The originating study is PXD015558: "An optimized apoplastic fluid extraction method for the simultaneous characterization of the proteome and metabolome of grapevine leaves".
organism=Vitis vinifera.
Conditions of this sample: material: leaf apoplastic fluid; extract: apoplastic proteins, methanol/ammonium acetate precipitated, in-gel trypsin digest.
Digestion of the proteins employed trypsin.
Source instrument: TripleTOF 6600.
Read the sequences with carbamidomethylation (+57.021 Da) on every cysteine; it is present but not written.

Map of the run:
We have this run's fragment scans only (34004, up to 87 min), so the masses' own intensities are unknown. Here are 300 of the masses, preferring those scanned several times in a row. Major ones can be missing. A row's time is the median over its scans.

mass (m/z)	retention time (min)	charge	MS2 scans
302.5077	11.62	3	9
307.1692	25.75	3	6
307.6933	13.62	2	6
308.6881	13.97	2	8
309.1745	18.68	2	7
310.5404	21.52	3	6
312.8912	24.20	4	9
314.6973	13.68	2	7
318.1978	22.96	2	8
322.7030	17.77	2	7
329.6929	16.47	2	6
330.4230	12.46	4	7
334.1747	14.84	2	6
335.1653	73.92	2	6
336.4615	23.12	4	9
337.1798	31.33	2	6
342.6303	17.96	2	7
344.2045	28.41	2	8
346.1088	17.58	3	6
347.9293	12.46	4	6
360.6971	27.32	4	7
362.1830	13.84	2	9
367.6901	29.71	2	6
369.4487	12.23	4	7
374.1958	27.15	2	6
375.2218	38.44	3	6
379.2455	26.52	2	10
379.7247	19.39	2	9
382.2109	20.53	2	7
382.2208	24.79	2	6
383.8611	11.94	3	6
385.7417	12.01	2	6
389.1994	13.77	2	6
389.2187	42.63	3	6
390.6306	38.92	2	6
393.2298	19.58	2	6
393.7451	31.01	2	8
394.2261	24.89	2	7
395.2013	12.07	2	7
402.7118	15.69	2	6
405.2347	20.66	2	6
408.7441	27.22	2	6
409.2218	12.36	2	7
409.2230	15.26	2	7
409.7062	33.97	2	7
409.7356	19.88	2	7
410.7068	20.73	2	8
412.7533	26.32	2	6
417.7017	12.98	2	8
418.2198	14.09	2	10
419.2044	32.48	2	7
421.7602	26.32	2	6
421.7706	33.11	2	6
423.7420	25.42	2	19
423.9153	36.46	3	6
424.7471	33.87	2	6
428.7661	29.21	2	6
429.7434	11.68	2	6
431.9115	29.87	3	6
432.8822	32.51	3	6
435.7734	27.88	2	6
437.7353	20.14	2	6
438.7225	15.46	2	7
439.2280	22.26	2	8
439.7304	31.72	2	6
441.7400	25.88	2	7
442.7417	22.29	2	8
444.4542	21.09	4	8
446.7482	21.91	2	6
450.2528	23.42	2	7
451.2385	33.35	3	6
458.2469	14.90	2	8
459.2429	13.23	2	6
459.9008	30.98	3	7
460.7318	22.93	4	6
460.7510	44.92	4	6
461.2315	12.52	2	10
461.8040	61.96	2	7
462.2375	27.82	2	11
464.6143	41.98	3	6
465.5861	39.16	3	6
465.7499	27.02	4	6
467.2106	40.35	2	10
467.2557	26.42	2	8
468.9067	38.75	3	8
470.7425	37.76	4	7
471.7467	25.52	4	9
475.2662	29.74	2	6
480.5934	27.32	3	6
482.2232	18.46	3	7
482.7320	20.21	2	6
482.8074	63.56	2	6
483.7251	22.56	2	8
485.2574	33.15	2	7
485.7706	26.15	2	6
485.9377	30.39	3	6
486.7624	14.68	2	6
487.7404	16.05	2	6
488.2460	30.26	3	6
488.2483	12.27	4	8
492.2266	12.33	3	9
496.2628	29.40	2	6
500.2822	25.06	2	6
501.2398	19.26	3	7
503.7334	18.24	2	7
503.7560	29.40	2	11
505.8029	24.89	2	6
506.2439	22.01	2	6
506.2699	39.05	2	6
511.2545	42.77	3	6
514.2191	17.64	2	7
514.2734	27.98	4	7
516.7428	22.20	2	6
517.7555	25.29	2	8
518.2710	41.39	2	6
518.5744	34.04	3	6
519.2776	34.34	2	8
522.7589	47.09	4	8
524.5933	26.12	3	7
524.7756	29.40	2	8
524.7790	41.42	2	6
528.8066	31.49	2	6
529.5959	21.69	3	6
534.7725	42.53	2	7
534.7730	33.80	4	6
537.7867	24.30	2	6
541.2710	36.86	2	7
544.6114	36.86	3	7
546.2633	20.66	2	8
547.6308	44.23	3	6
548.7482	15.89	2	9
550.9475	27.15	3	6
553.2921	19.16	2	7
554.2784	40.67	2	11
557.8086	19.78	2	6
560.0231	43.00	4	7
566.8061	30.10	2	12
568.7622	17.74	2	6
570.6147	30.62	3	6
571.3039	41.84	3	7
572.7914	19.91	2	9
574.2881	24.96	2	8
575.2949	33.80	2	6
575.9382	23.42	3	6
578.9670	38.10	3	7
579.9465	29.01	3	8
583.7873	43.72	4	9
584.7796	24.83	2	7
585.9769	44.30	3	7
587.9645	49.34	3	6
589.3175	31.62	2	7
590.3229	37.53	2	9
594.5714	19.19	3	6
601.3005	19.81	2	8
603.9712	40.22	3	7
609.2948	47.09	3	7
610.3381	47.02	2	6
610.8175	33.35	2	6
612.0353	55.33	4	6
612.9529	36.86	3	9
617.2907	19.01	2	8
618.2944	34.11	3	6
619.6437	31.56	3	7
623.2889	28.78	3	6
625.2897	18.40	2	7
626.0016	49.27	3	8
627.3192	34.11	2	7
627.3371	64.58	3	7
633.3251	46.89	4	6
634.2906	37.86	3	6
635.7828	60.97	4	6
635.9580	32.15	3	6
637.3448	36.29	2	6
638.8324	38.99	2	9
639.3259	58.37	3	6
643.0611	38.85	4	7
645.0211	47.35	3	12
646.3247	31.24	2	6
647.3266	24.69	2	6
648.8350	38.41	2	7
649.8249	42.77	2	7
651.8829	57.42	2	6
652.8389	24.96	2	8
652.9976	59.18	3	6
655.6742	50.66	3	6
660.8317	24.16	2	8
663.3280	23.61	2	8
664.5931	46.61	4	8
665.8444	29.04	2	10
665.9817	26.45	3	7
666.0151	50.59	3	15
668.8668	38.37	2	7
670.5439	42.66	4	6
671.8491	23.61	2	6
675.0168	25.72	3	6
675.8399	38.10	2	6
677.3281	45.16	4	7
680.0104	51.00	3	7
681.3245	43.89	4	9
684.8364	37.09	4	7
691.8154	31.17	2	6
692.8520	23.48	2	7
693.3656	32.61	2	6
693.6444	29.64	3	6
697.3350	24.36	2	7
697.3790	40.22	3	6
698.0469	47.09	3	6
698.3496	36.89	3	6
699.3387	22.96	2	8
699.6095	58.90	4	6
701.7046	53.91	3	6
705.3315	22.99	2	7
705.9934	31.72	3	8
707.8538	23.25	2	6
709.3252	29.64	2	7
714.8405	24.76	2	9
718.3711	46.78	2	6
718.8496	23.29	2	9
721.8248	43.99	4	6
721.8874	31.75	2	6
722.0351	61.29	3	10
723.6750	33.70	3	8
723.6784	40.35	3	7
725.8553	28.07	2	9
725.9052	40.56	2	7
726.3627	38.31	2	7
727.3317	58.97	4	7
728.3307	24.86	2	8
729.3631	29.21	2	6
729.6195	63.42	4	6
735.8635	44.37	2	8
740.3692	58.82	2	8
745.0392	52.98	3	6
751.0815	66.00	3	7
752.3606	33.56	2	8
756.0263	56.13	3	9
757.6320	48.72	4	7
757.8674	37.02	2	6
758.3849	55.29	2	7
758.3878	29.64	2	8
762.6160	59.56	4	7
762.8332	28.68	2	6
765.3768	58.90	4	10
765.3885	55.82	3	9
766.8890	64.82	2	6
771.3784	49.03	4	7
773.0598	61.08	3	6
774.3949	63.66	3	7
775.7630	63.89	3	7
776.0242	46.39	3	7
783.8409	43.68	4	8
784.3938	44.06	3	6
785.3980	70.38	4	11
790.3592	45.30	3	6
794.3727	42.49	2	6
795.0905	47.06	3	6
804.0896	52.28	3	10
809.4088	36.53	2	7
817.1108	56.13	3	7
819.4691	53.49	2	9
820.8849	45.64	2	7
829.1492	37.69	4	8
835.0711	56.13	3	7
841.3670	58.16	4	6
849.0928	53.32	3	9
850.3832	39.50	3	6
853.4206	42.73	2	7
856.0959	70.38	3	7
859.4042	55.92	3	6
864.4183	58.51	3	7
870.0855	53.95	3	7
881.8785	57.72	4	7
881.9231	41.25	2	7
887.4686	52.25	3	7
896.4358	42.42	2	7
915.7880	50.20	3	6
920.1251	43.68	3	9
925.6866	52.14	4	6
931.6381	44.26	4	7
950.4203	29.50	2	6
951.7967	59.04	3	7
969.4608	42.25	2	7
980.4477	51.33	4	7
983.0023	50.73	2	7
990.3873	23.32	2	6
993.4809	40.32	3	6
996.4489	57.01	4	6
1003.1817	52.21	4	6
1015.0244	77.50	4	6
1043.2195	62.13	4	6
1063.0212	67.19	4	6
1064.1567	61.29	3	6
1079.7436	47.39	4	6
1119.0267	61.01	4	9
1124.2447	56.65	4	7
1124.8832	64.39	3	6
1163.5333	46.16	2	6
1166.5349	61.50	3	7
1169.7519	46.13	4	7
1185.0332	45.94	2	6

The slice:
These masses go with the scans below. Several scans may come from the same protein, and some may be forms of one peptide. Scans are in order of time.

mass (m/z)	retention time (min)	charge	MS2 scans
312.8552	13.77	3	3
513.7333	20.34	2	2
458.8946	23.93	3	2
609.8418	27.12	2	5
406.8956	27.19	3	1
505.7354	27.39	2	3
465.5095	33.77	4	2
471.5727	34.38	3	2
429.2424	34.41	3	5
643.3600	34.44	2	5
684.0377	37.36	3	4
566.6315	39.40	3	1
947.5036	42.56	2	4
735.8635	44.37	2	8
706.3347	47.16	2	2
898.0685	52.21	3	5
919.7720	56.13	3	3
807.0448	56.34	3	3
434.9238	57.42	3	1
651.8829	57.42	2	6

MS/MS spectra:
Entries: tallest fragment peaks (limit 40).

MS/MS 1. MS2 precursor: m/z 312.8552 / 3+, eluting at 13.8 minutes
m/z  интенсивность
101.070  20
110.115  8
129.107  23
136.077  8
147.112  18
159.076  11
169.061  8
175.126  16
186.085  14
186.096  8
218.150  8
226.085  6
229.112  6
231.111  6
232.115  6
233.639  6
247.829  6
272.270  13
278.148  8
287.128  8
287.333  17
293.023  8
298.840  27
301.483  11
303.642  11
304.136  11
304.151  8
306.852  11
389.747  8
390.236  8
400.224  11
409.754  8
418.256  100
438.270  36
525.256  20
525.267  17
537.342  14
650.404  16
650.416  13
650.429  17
Peaks accounted for: 147.112 (y1 +K), 438.270 (y3 +YK), 537.342 (y4 +V), 650.429 (y5 +I), 389.747 (y6++ +Q), 418.256 (y7++ +G), 159.076 (b2 +TG), 287.128 (b3 +Q), 400.224 (b4 +I), 409.754 (y7-NH3++), 306.852 (precursor-H2O+++), 186.085 (internal-GQ), 101.070 (imm(Q)), 136.077 (imm(Y))
First choice: TGQIVYKK - firm, 99%

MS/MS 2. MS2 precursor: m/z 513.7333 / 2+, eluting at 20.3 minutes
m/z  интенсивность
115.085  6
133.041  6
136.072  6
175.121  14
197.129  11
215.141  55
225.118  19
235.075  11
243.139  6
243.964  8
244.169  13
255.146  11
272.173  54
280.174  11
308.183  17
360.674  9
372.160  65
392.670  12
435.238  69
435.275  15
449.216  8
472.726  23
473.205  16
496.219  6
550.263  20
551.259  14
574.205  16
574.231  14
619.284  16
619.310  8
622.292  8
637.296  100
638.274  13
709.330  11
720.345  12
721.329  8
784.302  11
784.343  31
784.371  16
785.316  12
Peaks accounted for: 175.121 (y1 +R), 272.173 (y2 +P), 435.238 (y3 +Y), 550.263 (y4 +D), 637.296 (y5 +S), 784.343 (y6 +M(ox)), 392.670 (y6++), 449.216 (y7++ +L), 243.139 (b2 +EL), 255.146 (y2-NH3), 619.284 (y5-H2O), 720.345 (y6-CH4SO), 360.674 (y6-CH4SO++), 225.118 (b2-H2O), 372.160 (b3-H2O), 574.205 (b5-H2O), 215.141 (a2), 235.075 (internal-M(ox)S), 551.259 (y4 M+1)
First choice: ELM(ox)SDYPR - firm, 99%

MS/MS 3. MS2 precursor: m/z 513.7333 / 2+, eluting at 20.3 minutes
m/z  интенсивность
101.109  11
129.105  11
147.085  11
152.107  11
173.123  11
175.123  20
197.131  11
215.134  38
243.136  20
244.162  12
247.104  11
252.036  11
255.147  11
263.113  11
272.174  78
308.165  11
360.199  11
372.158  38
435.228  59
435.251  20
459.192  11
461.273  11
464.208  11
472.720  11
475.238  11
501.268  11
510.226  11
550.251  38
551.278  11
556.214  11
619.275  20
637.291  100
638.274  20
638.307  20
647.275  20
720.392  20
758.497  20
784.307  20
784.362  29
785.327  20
Same precursor as scan 2 and at about the same time. The peaks in common include scan 2's b2, y1, y2, y3, y4 and y5.
Peaks accounted for: 175.123 (y1 +R), 272.174 (y2 +P), 435.228 (y3 +Y), 550.251 (y4 +D), 637.291 (y5 +S), 784.307 (y6 +M(ox)), 243.136 (b2 +EL), 255.147 (y2-NH3), 619.275 (y5-H2O), 372.158 (b3-H2O), 459.192 (b4-H2O), 215.134 (a2)
First choice: ELM(ox)SDYPR - firm, 99%

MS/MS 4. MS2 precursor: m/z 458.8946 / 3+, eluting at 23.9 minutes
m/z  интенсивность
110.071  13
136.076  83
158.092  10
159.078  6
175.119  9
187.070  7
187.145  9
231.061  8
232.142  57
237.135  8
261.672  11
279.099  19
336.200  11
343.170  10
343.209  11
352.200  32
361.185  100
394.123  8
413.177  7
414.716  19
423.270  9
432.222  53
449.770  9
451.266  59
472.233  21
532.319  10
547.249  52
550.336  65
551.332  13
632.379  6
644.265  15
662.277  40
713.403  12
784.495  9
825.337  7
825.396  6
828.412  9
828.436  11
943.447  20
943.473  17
Peaks accounted for: 175.119 (y1 +R), 232.142 (y2 +G), 361.185 (y3 +E), 432.222 (y4 +A), 547.249 (y5 +D), 662.277 (y6 +D), 825.337 (y7 +Y), 413.177 (y7++), 352.200 (b3 +TIH), 451.266 (b4 +V), 550.336 (b5 +V), 713.403 (b6 +Y), 828.436 (b7 +D), 414.716 (b7++), 943.447 (b8 +D), 472.233 (b8++), 158.092 (y1-NH3), 343.170 (y3-H2O), 644.265 (y6-H2O), 532.319 (b5-H2O), 187.145 (a2), 423.270 (a4), 159.078 (internal-DA-CO), 187.070 (internal-DA), 231.061 (internal-DD), 237.135 (internal-HV), 279.099 (internal-YD), 336.200 (internal-HVV), 394.123 (internal-YDD), 110.071 (imm(H)), 136.076 (imm(Y)), 551.332 (b5 M+1)
First choice: TIHVVYDDAEGR - firm, 99%

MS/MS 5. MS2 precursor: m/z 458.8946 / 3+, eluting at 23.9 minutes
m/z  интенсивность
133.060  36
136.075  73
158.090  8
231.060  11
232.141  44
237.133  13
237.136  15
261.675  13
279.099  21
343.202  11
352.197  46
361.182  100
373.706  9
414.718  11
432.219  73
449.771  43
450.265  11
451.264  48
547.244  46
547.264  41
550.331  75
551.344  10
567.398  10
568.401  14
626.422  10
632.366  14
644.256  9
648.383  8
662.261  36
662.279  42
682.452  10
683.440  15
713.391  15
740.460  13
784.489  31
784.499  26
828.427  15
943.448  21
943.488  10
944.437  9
Same precursor as scan 4 and at about the same time. Shared peaks include scan 4's b7, b7++, b8, y2, y3, y4, y5 and y6.
Peaks accounted for: 232.141 (y2 +GR), 361.182 (y3 +E), 432.219 (y4 +A), 547.244 (y5 +D), 662.279 (y6 +D), 352.197 (b3 +TIH), 451.264 (b4 +V), 550.331 (b5 +V), 713.391 (b6 +Y), 828.427 (b7 +D), 414.718 (b7++), 943.448 (b8 +D), 158.090 (y1-NH3), 644.256 (y6-H2O), 231.060 (internal-DD), 237.133 (internal-HV), 279.099 (internal-YD), 136.075 (imm(Y)), 551.344 (b5 M+1), 944.437 (b8 M+1)
First choice: TIHVVYDDAEGR - firm, 99%

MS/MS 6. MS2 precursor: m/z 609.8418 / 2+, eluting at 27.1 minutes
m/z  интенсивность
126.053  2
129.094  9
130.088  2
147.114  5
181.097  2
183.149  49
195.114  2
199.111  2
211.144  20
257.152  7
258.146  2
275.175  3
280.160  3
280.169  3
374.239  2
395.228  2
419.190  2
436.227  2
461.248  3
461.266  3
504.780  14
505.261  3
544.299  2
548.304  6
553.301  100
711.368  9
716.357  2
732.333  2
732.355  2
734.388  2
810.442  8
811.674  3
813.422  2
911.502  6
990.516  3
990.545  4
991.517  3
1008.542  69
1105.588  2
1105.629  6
Peaks accounted for: 147.114 (y1 +K), 275.175 (y2 +Q), 374.239 (y3 +V), 461.266 (y4 +S), 548.304 (y5 +S), 711.368 (y6 +Y), 810.442 (y7 +V), 911.502 (y8 +T), 1008.542 (y9 +P), 504.780 (y9++), 1105.588 (y10 +P), 553.301 (y10++), 211.144 (b2 +LP), 130.088 (y1-NH3), 258.146 (y2-NH3), 990.516 (y9-H2O), 991.517 (y9-NH3), 544.299 (y10-H2O++), 183.149 (a2), 181.097 (internal-PT-H2O), 195.114 (internal-PP), 199.111 (internal-PT), 395.228 (internal-PPTV), 461.248 (internal-PTVY)
First choice: LPPTVYSSVQK - firm, 99%

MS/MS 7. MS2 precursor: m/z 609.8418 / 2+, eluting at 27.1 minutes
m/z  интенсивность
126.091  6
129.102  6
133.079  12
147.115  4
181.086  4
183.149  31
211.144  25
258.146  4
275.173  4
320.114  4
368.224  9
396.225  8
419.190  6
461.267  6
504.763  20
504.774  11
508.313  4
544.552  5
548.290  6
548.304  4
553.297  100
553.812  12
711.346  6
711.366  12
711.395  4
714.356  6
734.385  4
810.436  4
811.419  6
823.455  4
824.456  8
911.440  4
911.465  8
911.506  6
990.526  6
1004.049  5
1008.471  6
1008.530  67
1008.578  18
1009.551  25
The same precursor as scan 6 and at about the same time. The peaks in common include scan 6's y2, y4, y5, y6, y7, y9, y9++ and y10++.
Peaks accounted for: 147.115 (y1 +K), 275.173 (y2 +Q), 461.267 (y4 +SV), 548.304 (y5 +S), 711.366 (y6 +Y), 810.436 (y7 +V), 911.465 (y8 +T), 1008.530 (y9 +P), 504.774 (y9++), 553.297 (y10++ +P), 211.144 (b2 +LP), 508.313 (b5 +PTV), 129.102 (y1-H2O), 258.146 (y2-NH3), 990.526 (y9-H2O), 183.149 (a2), 1009.551 (y9 M+1)
First choice: LPPTVYSSVQK - firm, 99%

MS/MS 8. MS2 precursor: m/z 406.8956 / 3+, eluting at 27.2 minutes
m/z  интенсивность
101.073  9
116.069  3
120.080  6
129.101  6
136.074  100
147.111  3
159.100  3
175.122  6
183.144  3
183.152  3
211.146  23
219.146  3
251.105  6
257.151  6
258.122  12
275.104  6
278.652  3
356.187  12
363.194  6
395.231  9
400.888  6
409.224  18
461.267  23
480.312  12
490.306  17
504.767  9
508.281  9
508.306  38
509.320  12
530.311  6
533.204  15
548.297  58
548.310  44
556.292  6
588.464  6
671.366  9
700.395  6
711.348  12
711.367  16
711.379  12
The same neutral mass as scan 6, in a different charge state and at about the same time. Recurring here: that scan's b2, y1, y4, y5, y6 and y9++.
Peaks accounted for: 147.111 (y1 +K), 461.267 (y4 +SVQ), 548.310 (y5 +S), 711.367 (y6 +Y), 356.187 (y6++), 504.767 (y9++ +PTV), 211.146 (b2 +LP), 508.306 (b5 +PTV), 671.366 (b6 +Y), 129.101 (y1-H2O), 530.311 (y5-H2O), 490.306 (b5-H2O), 183.152 (a2), 480.312 (a5), 400.888 (precursor-H2O+++), 251.105 (internal-YS), 395.231 (internal-PPTV), 101.073 (imm(Q)), 136.074 (imm(Y))
First choice: LPPTVYSSVQK - firm, 99%

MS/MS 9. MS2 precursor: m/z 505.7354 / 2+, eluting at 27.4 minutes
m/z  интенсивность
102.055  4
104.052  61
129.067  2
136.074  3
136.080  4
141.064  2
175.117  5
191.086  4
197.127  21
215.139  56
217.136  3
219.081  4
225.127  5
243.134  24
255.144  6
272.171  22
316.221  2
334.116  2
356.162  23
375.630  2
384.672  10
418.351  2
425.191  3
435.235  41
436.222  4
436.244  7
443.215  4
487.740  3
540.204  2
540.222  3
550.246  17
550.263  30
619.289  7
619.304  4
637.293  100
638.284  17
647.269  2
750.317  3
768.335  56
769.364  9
Against scan 2, the neutral mass is about 16.00 Da lighter. Recurring here: scan 2's b2, y1, y2, y3, y4 and y5. Shifted by that mass, divided by the ion's charge: scan 2's y6 to 768.335, y6++ to 384.672.
Peaks accounted for: 175.117 (y1 +R), 272.171 (y2 +P), 435.235 (y3 +Y), 550.263 (y4 +D), 637.293 (y5 +S), 768.335 (y6 +M), 384.672 (y6++), 243.134 (b2 +EL), 255.144 (y2-NH3), 619.289 (y5-H2O), 750.317 (y6-H2O), 225.127 (b2-H2O), 356.162 (b3-H2O), 102.055 (a1), 215.139 (a2), 191.086 (internal-MS-CO), 219.081 (internal-MS), 104.052 (imm(M)), 136.074 (imm(Y)), 436.244 (y3 M+1)
First choice: ELMSDYPR - firm, 99%

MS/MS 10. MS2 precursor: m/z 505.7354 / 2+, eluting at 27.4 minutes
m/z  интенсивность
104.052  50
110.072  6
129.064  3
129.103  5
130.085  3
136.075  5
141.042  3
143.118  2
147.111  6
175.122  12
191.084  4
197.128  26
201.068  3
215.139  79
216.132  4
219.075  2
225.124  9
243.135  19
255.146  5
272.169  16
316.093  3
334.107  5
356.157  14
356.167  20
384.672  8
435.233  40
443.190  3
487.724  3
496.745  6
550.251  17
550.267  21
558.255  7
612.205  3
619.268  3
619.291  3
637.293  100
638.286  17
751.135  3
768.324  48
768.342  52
Same precursor as scan 9 and at about the same time. The peaks in common include that scan's b2, y1, y2, y3, y4, y5, y6 and y6++.
Peaks accounted for: 175.122 (y1 +R), 272.169 (y2 +P), 435.233 (y3 +Y), 550.267 (y4 +D), 637.293 (y5 +S), 768.342 (y6 +M), 384.672 (y6++), 243.135 (b2 +EL), 255.146 (y2-NH3), 619.291 (y5-H2O), 225.124 (b2-H2O), 356.167 (b3-H2O), 443.190 (b4-H2O), 215.139 (a2), 496.745 (precursor-H2O++), 316.093 (internal-MSD-H2O), 334.107 (internal-MSD), 104.052 (imm(M)), 136.075 (imm(Y)), 638.286 (y5 M+1)
First choice: ELMSDYPR - firm, 99%

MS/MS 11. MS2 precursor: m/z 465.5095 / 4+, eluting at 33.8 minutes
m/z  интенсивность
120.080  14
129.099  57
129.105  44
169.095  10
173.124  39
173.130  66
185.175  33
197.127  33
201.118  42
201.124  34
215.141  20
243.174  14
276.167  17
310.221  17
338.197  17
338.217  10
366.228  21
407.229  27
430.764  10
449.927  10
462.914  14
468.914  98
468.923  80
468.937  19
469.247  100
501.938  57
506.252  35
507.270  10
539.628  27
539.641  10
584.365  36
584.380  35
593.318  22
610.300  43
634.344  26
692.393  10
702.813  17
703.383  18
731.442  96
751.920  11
Peaks accounted for: 276.167 (y2 +TR), 506.252 (y4 +TE), 634.344 (y5 +K), 430.764 (y7++ +LL), 610.300 (y10++ +DDE), 468.914 (y12+++ +GK), 501.938 (y13+++ +V), 539.628 (y14+++ +L), 338.217 (b3-H2O), 215.141 (a2), 469.247 (y12+++ M+1)
First choice: ELLVGKDDELLKTETR - firm, 99%

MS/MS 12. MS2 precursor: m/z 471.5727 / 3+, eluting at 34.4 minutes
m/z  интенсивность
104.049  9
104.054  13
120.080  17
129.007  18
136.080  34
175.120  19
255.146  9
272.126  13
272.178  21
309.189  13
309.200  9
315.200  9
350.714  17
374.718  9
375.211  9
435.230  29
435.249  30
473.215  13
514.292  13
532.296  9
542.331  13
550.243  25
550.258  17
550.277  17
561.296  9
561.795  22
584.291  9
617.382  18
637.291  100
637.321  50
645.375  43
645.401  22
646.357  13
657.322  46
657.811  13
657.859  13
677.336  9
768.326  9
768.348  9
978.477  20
Against scan 9, this peptide measures about 402.24 Da heavier. Shared peaks include scan 9's y1, y2, y3, y4, y5 and y6. Shifted by that mass: scan 9's b2 to 645.375 (b5 here).
Peaks accounted for: 175.120 (y1 +R), 272.178 (y2 +P), 435.230 (y3 +Y), 550.258 (y4 +D), 637.291 (y5 +S), 768.326 (y6 +M), 657.322 (y10++), 532.296 (b4), 645.375 (b5 +L), 978.477 (b8 +MSD), 255.146 (y2-NH3), 514.292 (b4-H2O), 617.382 (a5), 104.054 (imm(M)), 120.080 (imm(F))
First choice: VFRELMSDYPR - firm, 99%

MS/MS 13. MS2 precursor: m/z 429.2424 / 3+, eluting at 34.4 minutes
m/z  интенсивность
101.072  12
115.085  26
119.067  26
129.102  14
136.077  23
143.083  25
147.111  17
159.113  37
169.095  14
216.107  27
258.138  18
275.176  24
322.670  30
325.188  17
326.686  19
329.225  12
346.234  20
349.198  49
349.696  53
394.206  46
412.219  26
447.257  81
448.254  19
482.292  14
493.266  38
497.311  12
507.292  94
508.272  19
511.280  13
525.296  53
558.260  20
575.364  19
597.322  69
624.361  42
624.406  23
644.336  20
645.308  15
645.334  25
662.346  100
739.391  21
Peaks accounted for: 147.111 (y1 +K), 275.176 (y2 +Q), 447.257 (y4 +TA), 662.346 (y6 +SQ), 325.188 (b3 +NPL), 412.219 (b4 +S), 525.296 (b5 +L), 624.361 (b6 +V), 129.102 (y1-H2O), 258.138 (y2-NH3), 644.336 (y6-H2O), 645.308 (y6-NH3), 322.670 (y6-H2O++), 394.206 (b4-H2O), 507.292 (b5-H2O), 508.272 (b5-NH3), 497.311 (a5), 101.072 (imm(Q)), 448.254 (y4 M+1)
First choice: NPLSLVSQTAQK - firm, 99%

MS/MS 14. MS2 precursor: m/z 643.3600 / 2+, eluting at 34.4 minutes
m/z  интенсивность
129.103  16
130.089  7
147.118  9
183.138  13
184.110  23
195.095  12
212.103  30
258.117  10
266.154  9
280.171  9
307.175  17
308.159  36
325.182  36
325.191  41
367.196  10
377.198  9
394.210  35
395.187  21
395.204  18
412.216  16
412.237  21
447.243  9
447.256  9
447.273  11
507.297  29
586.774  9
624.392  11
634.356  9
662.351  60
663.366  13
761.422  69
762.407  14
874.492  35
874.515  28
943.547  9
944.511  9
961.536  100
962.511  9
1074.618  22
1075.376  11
Same neutral mass as scan 13, at another charge and at about the same time. Recurring here: that scan's b3, b4, y4 and y6.
Peaks accounted for: 147.118 (y1 +K), 447.256 (y4 +TAQ), 662.351 (y6 +SQ), 761.422 (y7 +V), 874.492 (y8 +L), 961.536 (y9 +S), 1074.618 (y10 +L), 212.103 (b2 +NP), 325.191 (b3 +L), 412.216 (b4 +S), 624.392 (b6 +LV), 129.103 (y1-H2O), 130.089 (y1-NH3), 943.547 (y9-H2O), 944.511 (y9-NH3), 307.175 (b3-H2O), 308.159 (b3-NH3), 394.210 (b4-H2O), 395.187 (b4-NH3), 507.297 (b5-H2O), 184.110 (a2), 634.356 (precursor-H2O++), 663.366 (y6 M+1)
First choice: NPLSLVSQTAQK - firm, 99%

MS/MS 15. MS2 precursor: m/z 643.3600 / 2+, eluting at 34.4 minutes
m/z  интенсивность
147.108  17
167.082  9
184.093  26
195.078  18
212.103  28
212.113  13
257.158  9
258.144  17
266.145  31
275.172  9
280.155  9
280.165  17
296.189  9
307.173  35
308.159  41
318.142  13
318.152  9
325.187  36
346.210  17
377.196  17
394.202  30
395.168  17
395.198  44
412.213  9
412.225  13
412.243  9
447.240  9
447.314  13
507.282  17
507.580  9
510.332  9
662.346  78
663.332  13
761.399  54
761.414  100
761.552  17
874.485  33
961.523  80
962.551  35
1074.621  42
Same precursor as scan 14 and at about the same time. Shared peaks include that scan's b2, b3, b4, y6, y7, y8, y9 and y10.
Peaks accounted for: 147.108 (y1 +K), 275.172 (y2 +Q), 346.210 (y3 +A), 447.240 (y4 +T), 662.346 (y6 +SQ), 761.414 (y7 +V), 874.485 (y8 +L), 961.523 (y9 +S), 1074.621 (y10 +L), 212.103 (b2 +NP), 325.187 (b3 +L), 412.225 (b4 +S), 257.158 (y2-H2O), 258.144 (y2-NH3), 195.078 (b2-NH3), 307.173 (b3-H2O), 308.159 (b3-NH3), 394.202 (b4-H2O), 395.198 (b4-NH3), 507.282 (b5-H2O), 510.332 (internal-PLSLV)
First choice: NPLSLVSQTAQK - firm, 99%

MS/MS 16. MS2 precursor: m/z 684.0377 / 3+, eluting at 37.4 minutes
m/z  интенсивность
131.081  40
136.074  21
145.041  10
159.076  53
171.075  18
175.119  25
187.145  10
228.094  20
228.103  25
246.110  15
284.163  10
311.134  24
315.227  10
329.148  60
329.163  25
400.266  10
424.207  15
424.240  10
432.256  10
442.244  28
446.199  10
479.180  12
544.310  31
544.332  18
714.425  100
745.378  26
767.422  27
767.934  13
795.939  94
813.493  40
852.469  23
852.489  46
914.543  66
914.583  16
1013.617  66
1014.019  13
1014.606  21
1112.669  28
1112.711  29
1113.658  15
Peaks accounted for: 175.119 (y1 +R), 400.266 (y3 +PK), 714.425 (y7), 813.493 (y8 +V), 914.543 (y9 +T), 1013.617 (y10 +V), 1112.669 (y11 +V), 767.422 (y15++), 795.939 (y16++ +G), 852.469 (y17++ +L), 159.076 (b2 +SA), 246.110 (b3 +S), 228.094 (b3-H2O), 329.148 (b4-H2O), 131.081 (a2), 136.074 (imm(Y)), 767.934 (y15++ M+1), 1014.606 (y10 M+1), 1113.658 (y11 M+1)
First choice: SASTLGSGNYVVTVGLGSPKR - firm, 99%

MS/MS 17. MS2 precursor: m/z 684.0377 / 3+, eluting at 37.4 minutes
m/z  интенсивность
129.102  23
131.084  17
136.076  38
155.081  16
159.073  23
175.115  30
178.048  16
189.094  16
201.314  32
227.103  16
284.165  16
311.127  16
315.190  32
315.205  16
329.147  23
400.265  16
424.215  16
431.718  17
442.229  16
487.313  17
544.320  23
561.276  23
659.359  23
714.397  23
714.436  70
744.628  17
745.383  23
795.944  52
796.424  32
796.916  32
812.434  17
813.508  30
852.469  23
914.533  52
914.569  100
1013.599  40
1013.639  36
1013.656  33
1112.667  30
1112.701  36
The same precursor as scan 16 and at about the same time. The peaks in common include that scan's y3, y7, y8, y9, y10, y11, y16++ and y17++.
Peaks accounted for: 175.115 (y1 +R), 400.265 (y3 +PK), 487.313 (y4 +S), 544.320 (y5 +G), 714.436 (y7 +GL), 813.508 (y8 +V), 914.533 (y9 +T), 1013.599 (y10 +V), 1112.667 (y11 +V), 795.944 (y16++), 852.469 (y17++ +L), 159.073 (b2 +SA), 329.147 (b4-H2O), 442.229 (b5-H2O), 131.084 (a2), 136.076 (imm(Y))
First choice: SASTLGSGNYVVTVGLGSPKR - firm, 99%

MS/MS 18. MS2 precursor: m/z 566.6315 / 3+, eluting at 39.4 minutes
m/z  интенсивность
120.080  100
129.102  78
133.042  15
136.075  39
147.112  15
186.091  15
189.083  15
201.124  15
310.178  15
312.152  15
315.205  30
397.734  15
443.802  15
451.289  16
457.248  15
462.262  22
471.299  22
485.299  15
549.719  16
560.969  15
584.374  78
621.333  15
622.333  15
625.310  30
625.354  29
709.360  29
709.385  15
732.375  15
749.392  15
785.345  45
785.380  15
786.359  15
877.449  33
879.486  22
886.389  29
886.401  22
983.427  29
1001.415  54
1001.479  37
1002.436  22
Peaks accounted for: 147.112 (y1 +K), 462.262 (y4 +DLS), 625.310 (y5 +Y), 785.345 (y6 +C), 886.401 (y7 +T), 1001.415 (y8 +D), 471.299 (b5), 584.374 (b6 +I), 129.102 (y1-H2O), 983.427 (y8-H2O), 397.734 (b8-H2O++), 560.969 (precursor-NH3+++), 133.042 (imm(C(cam))), 136.075 (imm(Y)), 786.359 (y6 M+1)
First choice: VKGVSILDTCYDLSK - firm, 99%

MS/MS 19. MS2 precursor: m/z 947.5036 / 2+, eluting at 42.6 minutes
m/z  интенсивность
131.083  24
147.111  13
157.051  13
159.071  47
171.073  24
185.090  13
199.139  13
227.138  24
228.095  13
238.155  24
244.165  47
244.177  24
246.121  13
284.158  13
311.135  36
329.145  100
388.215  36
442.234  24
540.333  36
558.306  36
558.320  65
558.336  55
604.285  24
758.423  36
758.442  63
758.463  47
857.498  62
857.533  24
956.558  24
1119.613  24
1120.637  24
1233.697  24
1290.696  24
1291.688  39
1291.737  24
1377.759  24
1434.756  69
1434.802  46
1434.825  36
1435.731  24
Against scan 16, this peptide measures about 156.10 Da lighter. Shared peaks include scan 16's b2. Shifted by that mass: scan 16's y3 to 244.165 (y2 here), y7 to 558.320 (y6 here), y9 to 758.442 (y8 here), y11 to 956.558 (y10 here).
Peaks accounted for: 147.111 (y1 +K), 244.165 (y2 +P), 388.215 (y4 +GS), 558.320 (y6 +GL), 758.442 (y8 +TV), 857.498 (y9 +V), 956.558 (y10 +V), 1119.613 (y11 +Y), 1233.697 (y12 +N), 1290.696 (y13 +G), 1377.759 (y14 +S), 1434.756 (y15 +G), 159.071 (b2 +SA), 604.285 (b7), 227.138 (y2-NH3), 228.095 (b3-H2O), 329.145 (b4-H2O), 442.234 (b5-H2O), 131.083 (a2), 185.090 (internal-SP), 199.139 (internal-VV)
First choice: SASTLGSGNYVVTVGLGSPK - firm, 99%

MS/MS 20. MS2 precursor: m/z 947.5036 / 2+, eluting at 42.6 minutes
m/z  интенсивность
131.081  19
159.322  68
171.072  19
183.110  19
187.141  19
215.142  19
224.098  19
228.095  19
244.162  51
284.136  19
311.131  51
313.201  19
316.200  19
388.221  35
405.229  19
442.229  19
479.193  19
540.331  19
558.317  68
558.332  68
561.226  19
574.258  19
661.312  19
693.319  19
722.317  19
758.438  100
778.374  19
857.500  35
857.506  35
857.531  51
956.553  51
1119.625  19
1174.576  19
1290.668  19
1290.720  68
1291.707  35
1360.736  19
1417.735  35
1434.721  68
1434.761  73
Same precursor as scan 19 and at about the same time. Shared peaks include that scan's y4, y6, y8, y9, y10, y11, y13 and y15.
Peaks accounted for: 244.162 (y2 +PK), 388.221 (y4 +GS), 558.332 (y6 +GL), 758.438 (y8 +TV), 857.506 (y9 +V), 956.553 (y10 +V), 1119.625 (y11 +Y), 1290.720 (y13 +GN), 1434.761 (y15 +GS), 661.312 (b8), 540.331 (y6-H2O), 1360.736 (y14-NH3), 1417.735 (y15-NH3), 228.095 (b3-H2O), 442.229 (b5-H2O), 131.081 (a2), 187.141 (internal-TL-CO), 215.142 (internal-TL), 1291.707 (y13 M+1)
First choice: SASTLGSGNYVVTVGLGSPK - firm, 99%

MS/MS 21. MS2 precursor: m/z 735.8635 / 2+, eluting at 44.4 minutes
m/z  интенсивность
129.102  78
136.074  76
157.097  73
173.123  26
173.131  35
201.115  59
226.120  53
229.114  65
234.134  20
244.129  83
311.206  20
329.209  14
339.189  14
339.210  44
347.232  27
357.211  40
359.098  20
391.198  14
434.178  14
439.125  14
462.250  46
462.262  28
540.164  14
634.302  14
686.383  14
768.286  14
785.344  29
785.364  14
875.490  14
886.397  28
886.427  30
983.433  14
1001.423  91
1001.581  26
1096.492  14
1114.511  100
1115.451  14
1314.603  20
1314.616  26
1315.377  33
Compared with scan 18, the neutral mass is about 227.16 Da lighter. The peaks in common include that scan's y4, y6, y7 and y8. Moved by the same mass: scan 18's b6 to 357.211 (b4 here).
Peaks accounted for: 347.232 (y3 +LSK), 462.250 (y4 +D), 785.344 (y6 +CY), 886.397 (y7 +T), 1001.423 (y8 +D), 1114.511 (y9 +L), 1314.616 (y11 +SI), 157.097 (b2 +GV), 244.129 (b3 +S), 357.211 (b4 +I), 686.383 (b7 +LDT), 329.209 (y3-H2O), 983.433 (y8-H2O), 1096.492 (y9-H2O), 226.120 (b3-H2O), 339.210 (b4-H2O), 129.102 (a2), 229.114 (internal-LD), 439.125 (internal-CYD), 136.074 (imm(Y))
First choice: GVSILDTCYDLSK - firm, 99%

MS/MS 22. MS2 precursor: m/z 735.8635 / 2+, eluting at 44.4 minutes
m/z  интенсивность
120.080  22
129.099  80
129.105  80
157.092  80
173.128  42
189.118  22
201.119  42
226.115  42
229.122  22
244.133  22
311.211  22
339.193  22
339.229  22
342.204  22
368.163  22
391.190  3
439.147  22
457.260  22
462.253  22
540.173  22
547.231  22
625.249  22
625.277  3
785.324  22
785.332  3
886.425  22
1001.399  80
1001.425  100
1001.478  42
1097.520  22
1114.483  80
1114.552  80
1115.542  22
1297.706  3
The same precursor as scan 21 and at about the same time. The peaks in common include that scan's b2, b3, y4, y6 and y8.
Peaks accounted for: 462.253 (y4), 785.332 (y6 +CY), 886.425 (y7 +T), 1001.425 (y8 +D), 1114.483 (y9 +L), 157.092 (b2 +GV), 244.133 (b3 +S), 129.099 (y1-H2O), 1097.520 (y9-NH3), 226.115 (b3-H2O), 339.193 (b4-H2O), 129.105 (a2), 173.128 (internal-SI-CO), 201.119 (internal-SI), 342.204 (internal-ILD), 540.173 (internal-DTCY)
First choice: GVSILDTCYDLSK - firm, 99%

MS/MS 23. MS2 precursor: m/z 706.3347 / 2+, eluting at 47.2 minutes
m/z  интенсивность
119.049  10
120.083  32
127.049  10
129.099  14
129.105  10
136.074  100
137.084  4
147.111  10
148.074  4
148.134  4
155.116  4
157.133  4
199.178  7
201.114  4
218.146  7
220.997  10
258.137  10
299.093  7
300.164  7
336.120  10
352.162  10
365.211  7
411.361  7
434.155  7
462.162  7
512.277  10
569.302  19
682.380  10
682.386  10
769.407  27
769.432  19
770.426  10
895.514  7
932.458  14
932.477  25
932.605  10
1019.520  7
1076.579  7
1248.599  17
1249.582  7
Peaks accounted for: 147.111 (y1 +K), 218.146 (y2 +A), 365.211 (y3 +F), 512.277 (y4 +F), 569.302 (y5 +G), 682.386 (y6 +I), 769.432 (y7 +S), 932.477 (y8 +Y), 1019.520 (y9 +S), 1076.579 (y10 +G), 1248.599 (y12 +GD), 336.120 (b3 +YGD), 129.099 (y1-H2O), 201.114 (y2-NH3), 462.162 (b5-H2O), 258.137 (internal-SIG), 352.162 (internal-GFF), 120.083 (imm(F)), 136.074 (imm(Y)), 770.426 (y7 M+1), 1249.582 (y12 M+1)
First choice: YGDGSYSIGFFAK - firm, 99%

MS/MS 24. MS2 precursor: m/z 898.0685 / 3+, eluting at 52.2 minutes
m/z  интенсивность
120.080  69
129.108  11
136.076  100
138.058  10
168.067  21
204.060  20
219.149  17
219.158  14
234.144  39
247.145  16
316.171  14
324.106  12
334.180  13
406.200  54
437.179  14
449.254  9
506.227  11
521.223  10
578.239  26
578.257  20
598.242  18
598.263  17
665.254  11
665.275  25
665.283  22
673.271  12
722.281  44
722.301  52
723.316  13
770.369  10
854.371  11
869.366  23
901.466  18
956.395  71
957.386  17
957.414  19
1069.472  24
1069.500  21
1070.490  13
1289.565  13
Peaks accounted for: 234.144 (y2 +SK), 406.200 (y4 +GD), 521.223 (y5 +D), 578.239 (y6 +G), 665.275 (y7 +S), 722.301 (y8 +G), 869.366 (y9 +F), 956.395 (y10 +S), 1069.472 (y11 +L), 1289.565 (y13 +GY), 247.145 (b2 +VF), 334.180 (b3 +S), 770.369 (b6 +YCL), 316.171 (b3-H2O), 219.149 (a2), 324.106 (internal-YC), 120.080 (imm(F)), 136.076 (imm(Y)), 723.316 (y8 M+1), 957.386 (y10 M+1), 957.414 (y10 M+1), 1070.490 (y11 M+1)
First choice: VFSYCLPSSSSSTGYLSFGSGDGDSK - firm, 99%

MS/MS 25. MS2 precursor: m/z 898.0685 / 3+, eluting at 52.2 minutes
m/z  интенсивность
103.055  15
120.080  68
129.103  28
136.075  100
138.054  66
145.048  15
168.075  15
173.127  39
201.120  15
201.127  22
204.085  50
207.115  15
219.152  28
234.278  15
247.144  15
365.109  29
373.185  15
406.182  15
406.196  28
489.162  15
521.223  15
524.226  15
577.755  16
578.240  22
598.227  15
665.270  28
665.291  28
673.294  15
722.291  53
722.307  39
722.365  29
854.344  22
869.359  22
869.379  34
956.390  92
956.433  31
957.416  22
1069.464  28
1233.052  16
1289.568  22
Same precursor as scan 24 and at about the same time. Shared peaks include scan 24's y5, y6, y7, y8, y9, y10, y11 and y13.
Peaks accounted for: 406.196 (y4), 521.223 (y5 +D), 578.240 (y6 +G), 665.270 (y7 +S), 722.291 (y8 +G), 869.359 (y9 +F), 956.390 (y10 +S), 1069.464 (y11 +L), 1289.568 (y13 +GY), 247.144 (b2 +VF), 129.103 (y1-H2O), 219.152 (a2), 173.127 (internal-LS-CO), 201.120 (internal-LS), 120.080 (imm(F)), 136.075 (imm(Y))
First choice: VFSYCLPSSSSSTGYLSFGSGDGDSK - good, 90%

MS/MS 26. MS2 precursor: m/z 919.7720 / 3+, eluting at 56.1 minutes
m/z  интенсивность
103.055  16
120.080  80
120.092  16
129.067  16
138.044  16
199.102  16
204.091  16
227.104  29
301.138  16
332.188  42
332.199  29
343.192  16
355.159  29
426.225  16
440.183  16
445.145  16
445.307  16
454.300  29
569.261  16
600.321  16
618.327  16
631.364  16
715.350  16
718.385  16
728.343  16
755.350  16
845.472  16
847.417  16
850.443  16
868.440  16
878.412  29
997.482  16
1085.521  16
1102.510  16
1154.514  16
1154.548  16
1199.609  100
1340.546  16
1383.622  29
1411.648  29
Peaks accounted for: 332.188 (y3 +GQK), 631.364 (y5 +WI), 845.472 (y7 +VD), 1102.510 (y9 +EQ), 1199.609 (y10 +P), 600.321 (y10++), 715.350 (b6), 878.412 (b7 +Y), 1154.514 (b9 +FE), 1340.546 (b11 +EG), 1411.648 (b12 +A), 1085.521 (y9-NH3), 569.261 (b9-NH3++), 997.482 (b17-H2O++), 1383.622 (a12), 129.067 (internal-GA), 227.104 (internal-PE), 355.159 (internal-PEQ), 440.183 (internal-EFY), 120.080 (imm(F))
First choice: GQRPEFYFEEGAFPEQVDWIGQK - good, 90%

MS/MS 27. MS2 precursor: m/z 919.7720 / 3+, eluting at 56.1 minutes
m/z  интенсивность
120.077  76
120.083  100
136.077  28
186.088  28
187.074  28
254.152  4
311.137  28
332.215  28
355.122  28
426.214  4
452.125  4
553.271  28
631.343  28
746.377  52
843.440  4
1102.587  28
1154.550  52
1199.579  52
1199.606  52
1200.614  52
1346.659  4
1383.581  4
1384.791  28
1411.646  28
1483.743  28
Peaks accounted for: 631.343 (y5), 746.377 (y6 +D), 1102.587 (y9 +EQV), 1199.606 (y10 +P), 1346.659 (y11 +F), 186.088 (b2 +GQ), 1154.550 (b9), 1411.646 (b12 +EGA), 1199.579 (y20-H2O++), 187.074 (internal-EG), 311.137 (internal-FY), 120.083 (imm(F)), 136.077 (imm(Y)), 1200.614 (y10 M+1)
First choice: GQRPEFYFEEGAFPEQVDWIGQK - good, 90%

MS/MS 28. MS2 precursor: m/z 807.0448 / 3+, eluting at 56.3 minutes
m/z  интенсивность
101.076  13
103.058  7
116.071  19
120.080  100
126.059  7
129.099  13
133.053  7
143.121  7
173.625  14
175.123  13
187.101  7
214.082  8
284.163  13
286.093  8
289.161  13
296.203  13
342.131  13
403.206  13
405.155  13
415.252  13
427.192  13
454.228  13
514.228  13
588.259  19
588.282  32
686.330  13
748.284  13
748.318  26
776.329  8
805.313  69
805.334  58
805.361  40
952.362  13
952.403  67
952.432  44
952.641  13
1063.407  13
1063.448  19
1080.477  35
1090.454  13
Peaks accounted for: 175.123 (y1 +R), 289.161 (y2 +N), 403.206 (y3 +N), 588.282 (y5 +GQ), 748.318 (y6 +C), 805.334 (y7 +G), 952.403 (y8 +F), 1080.477 (y9 +Q), 415.252 (b4), 514.228 (y4-NH3), 1063.448 (y9-NH3), 296.203 (b3-H2O), 405.155 (internal-TSTD), 120.080 (imm(F))
First choice: LSLTSTDVFNNFQFGCGQNNR - good, 90%

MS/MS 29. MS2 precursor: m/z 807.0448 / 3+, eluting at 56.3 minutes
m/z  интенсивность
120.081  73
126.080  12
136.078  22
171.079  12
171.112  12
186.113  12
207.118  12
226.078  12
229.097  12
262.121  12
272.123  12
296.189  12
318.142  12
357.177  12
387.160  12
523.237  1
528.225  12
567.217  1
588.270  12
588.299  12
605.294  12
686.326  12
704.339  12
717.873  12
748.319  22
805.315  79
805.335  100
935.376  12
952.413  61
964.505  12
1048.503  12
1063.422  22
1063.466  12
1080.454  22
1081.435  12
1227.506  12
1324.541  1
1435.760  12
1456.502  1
The same precursor as scan 28 and at about the same time. The peaks in common include scan 28's y6, y7, y8 and y9.
Peaks accounted for: 588.299 (y5), 748.319 (y6 +C), 805.335 (y7 +G), 952.413 (y8 +F), 1080.454 (y9 +Q), 1227.506 (y10 +F), 964.505 (b9), 935.376 (y8-NH3), 1063.422 (y9-NH3), 1324.541 (y11-NH3), 296.189 (b3-H2O), 229.097 (internal-NN), 262.121 (internal-FN), 523.237 (internal-FNNF), 120.081 (imm(F))
First choice: LSLTSTDVFNNFQFGCGQNNR - good, 90%

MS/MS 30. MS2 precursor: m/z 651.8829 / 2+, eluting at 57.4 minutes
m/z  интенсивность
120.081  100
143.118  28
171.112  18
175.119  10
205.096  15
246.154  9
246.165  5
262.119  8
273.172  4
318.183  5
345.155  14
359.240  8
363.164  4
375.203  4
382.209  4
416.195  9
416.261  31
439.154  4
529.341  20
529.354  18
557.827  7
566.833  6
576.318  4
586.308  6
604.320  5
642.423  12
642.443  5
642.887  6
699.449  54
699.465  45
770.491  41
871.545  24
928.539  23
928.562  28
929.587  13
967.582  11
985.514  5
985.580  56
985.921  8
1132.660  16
Peaks accounted for: 175.119 (y1 +R), 246.154 (y2 +A), 359.240 (y3 +L), 416.261 (y4 +G), 529.341 (y5 +L), 642.423 (y6 +L), 699.449 (y7 +G), 770.491 (y8 +A), 871.545 (y9 +T), 928.562 (y10 +G), 985.580 (y11 +G), 1132.660 (y12 +F), 566.833 (y12++), 171.112 (b2 +GL), 318.183 (b3 +F), 375.203 (b4 +G), 604.320 (b7 +GTA), 967.582 (y11-H2O), 557.827 (y12-H2O++), 586.308 (b7-H2O), 143.118 (a2), 576.318 (a7), 642.887 (precursor-H2O++), 205.096 (internal-FG), 262.119 (internal-FGG), 363.164 (internal-FGGT), 120.081 (imm(F))
First choice: GLFGGTAGLLGLAR - firm, 99%

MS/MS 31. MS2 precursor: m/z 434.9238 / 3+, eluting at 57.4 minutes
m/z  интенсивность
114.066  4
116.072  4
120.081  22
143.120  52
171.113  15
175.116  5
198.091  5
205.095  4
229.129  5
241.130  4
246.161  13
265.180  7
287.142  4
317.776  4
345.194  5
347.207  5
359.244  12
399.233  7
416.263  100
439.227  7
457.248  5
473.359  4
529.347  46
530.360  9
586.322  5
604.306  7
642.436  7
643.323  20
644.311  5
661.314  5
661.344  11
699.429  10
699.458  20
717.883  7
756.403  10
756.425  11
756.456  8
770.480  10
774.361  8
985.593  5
Same neutral mass as scan 30, at another charge and at about the same time. Recurring here: that scan's y2, y3, y4, y5, y6, y7, y8 and y11.
Peaks accounted for: 175.116 (y1 +R), 246.161 (y2 +A), 359.244 (y3 +L), 416.263 (y4 +G), 529.347 (y5 +L), 265.180 (y5++), 642.436 (y6 +L), 699.458 (y7 +G), 770.480 (y8 +A), 985.593 (y11 +GGT), 171.113 (b2 +GL), 604.306 (b7), 661.344 (b8 +G), 229.129 (y2-NH3), 399.233 (y4-NH3), 586.322 (b7-H2O), 643.323 (b8-H2O), 756.403 (b9-H2O), 143.120 (a2), 205.095 (internal-FG), 287.142 (internal-GGTA), 120.081 (imm(F))
First choice: GLFGGTAGLLGLAR - firm, 99%

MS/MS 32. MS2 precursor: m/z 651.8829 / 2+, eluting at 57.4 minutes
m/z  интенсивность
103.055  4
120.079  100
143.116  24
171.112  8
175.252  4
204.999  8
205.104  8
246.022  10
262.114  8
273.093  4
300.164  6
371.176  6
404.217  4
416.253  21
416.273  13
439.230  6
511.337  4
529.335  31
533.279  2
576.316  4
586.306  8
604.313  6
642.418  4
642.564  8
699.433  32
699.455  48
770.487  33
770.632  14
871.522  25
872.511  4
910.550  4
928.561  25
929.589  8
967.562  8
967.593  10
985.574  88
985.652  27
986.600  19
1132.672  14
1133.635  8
The same precursor as scan 30 and at about the same time. Shared peaks include that scan's y4, y5, y6, y7, y8, y10, y11 and y12.
Peaks accounted for: 416.253 (y4), 529.335 (y5 +L), 642.418 (y6 +L), 699.455 (y7 +G), 770.487 (y8 +A), 871.522 (y9 +T), 928.561 (y10 +G), 985.574 (y11 +G), 1132.672 (y12 +F), 171.112 (b2 +GL), 533.279 (b6), 604.313 (b7 +A), 910.550 (y10-H2O), 967.562 (y11-H2O), 300.164 (b3-H2O), 586.306 (b7-H2O), 143.116 (a2), 576.316 (a7), 262.114 (internal-FGG), 120.079 (imm(F)), 872.511 (y9 M+1)
First choice: GLFGGTAGLLGLAR - firm, 99%

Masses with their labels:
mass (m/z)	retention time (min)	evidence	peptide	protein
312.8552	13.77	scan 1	TGQIVYKK	NAD(P)-binding domain-containing protein (A0ABY9CDD6)
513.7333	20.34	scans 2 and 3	ELM(ox)SDYPR	Aspartyl protease family protein (A0A438KEB5)
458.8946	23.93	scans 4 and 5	TIHVVYDDAEGR	Aspartyl protease family protein (A0A438KEB5)
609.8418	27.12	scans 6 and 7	LPPTVYSSVQK	Aspartyl protease family protein (A0A438KEB5)
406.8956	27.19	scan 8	LPPTVYSSVQK	Aspartyl protease family protein (A0A438KEB5)
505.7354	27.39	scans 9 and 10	ELMSDYPR	Aspartyl protease family protein (A0A438KEB5)
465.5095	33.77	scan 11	ELLVGKDDELLKTETR	NAD(P)-binding domain-containing protein (A0ABY9CDD6)
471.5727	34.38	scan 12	VFRELMSDYPR	Aspartyl protease family protein (A0A438KEB5)
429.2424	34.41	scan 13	NPLSLVSQTAQK	Aspartyl protease family protein (A0A438KEB5)
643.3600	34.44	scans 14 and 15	NPLSLVSQTAQK	Aspartyl protease family protein (A0A438KEB5)
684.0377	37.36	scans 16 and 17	SASTLGSGNYVVTVGLGSPKR	Aspartyl protease family protein (A0A438KEB5)
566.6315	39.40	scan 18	VKGVSILDTCYDLSK	Aspartyl protease family protein (A0A438KEB5)
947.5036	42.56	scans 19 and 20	SASTLGSGNYVVTVGLGSPK	Aspartyl protease family protein (A0A438KEB5)
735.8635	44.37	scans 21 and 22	GVSILDTCYDLSK	Aspartyl protease family protein (A0A438KEB5)
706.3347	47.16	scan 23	YGDGSYSIGFFAK	Aspartyl protease family protein (A0A438KEB5)
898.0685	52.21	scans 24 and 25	VFSYCLPSSSSSTGYLSFGSGDGDSK	Aspartyl protease family protein (A0A438KEB5)
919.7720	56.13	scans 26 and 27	GQRPEFYFEEGAFPEQVDWIGQK	NAD(P)-binding domain-containing protein (A0ABY9CDD6)
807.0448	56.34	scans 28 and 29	LSLTSTDVFNNFQFGCGQNNR	Aspartyl protease family protein (A0A438KEB5)
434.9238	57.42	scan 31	GLFGGTAGLLGLAR	Aspartyl protease family protein (A0A438KEB5)
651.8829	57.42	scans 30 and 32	GLFGGTAGLLGLAR	Aspartyl protease family protein (A0A438KEB5)

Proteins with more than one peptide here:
- Scans 1, 11, 26 and 27: 3 peptides of NAD(P)-binding domain-containing protein (VitviT2T_012282, A0ABY9CDD6). These scans cover residues 92-99, 168-190 and 262-277 of its 329 residues.
- Scans 2, 3, 4, 5, 6, 7, 8, 9, 10, 12, 13, 14, 15, 16, 17, 18, 19, 20, 21, 22, 23, 24, 25, 28, 29, 30, 31 and 32: 13 peptides of Aspartyl protease family protein (VvCHDp000181_15, A0A438KEB5). These scans cover residues 140-160, 234-246, 249-295, 299-324, 378-414 and 472-483 of its 492 residues.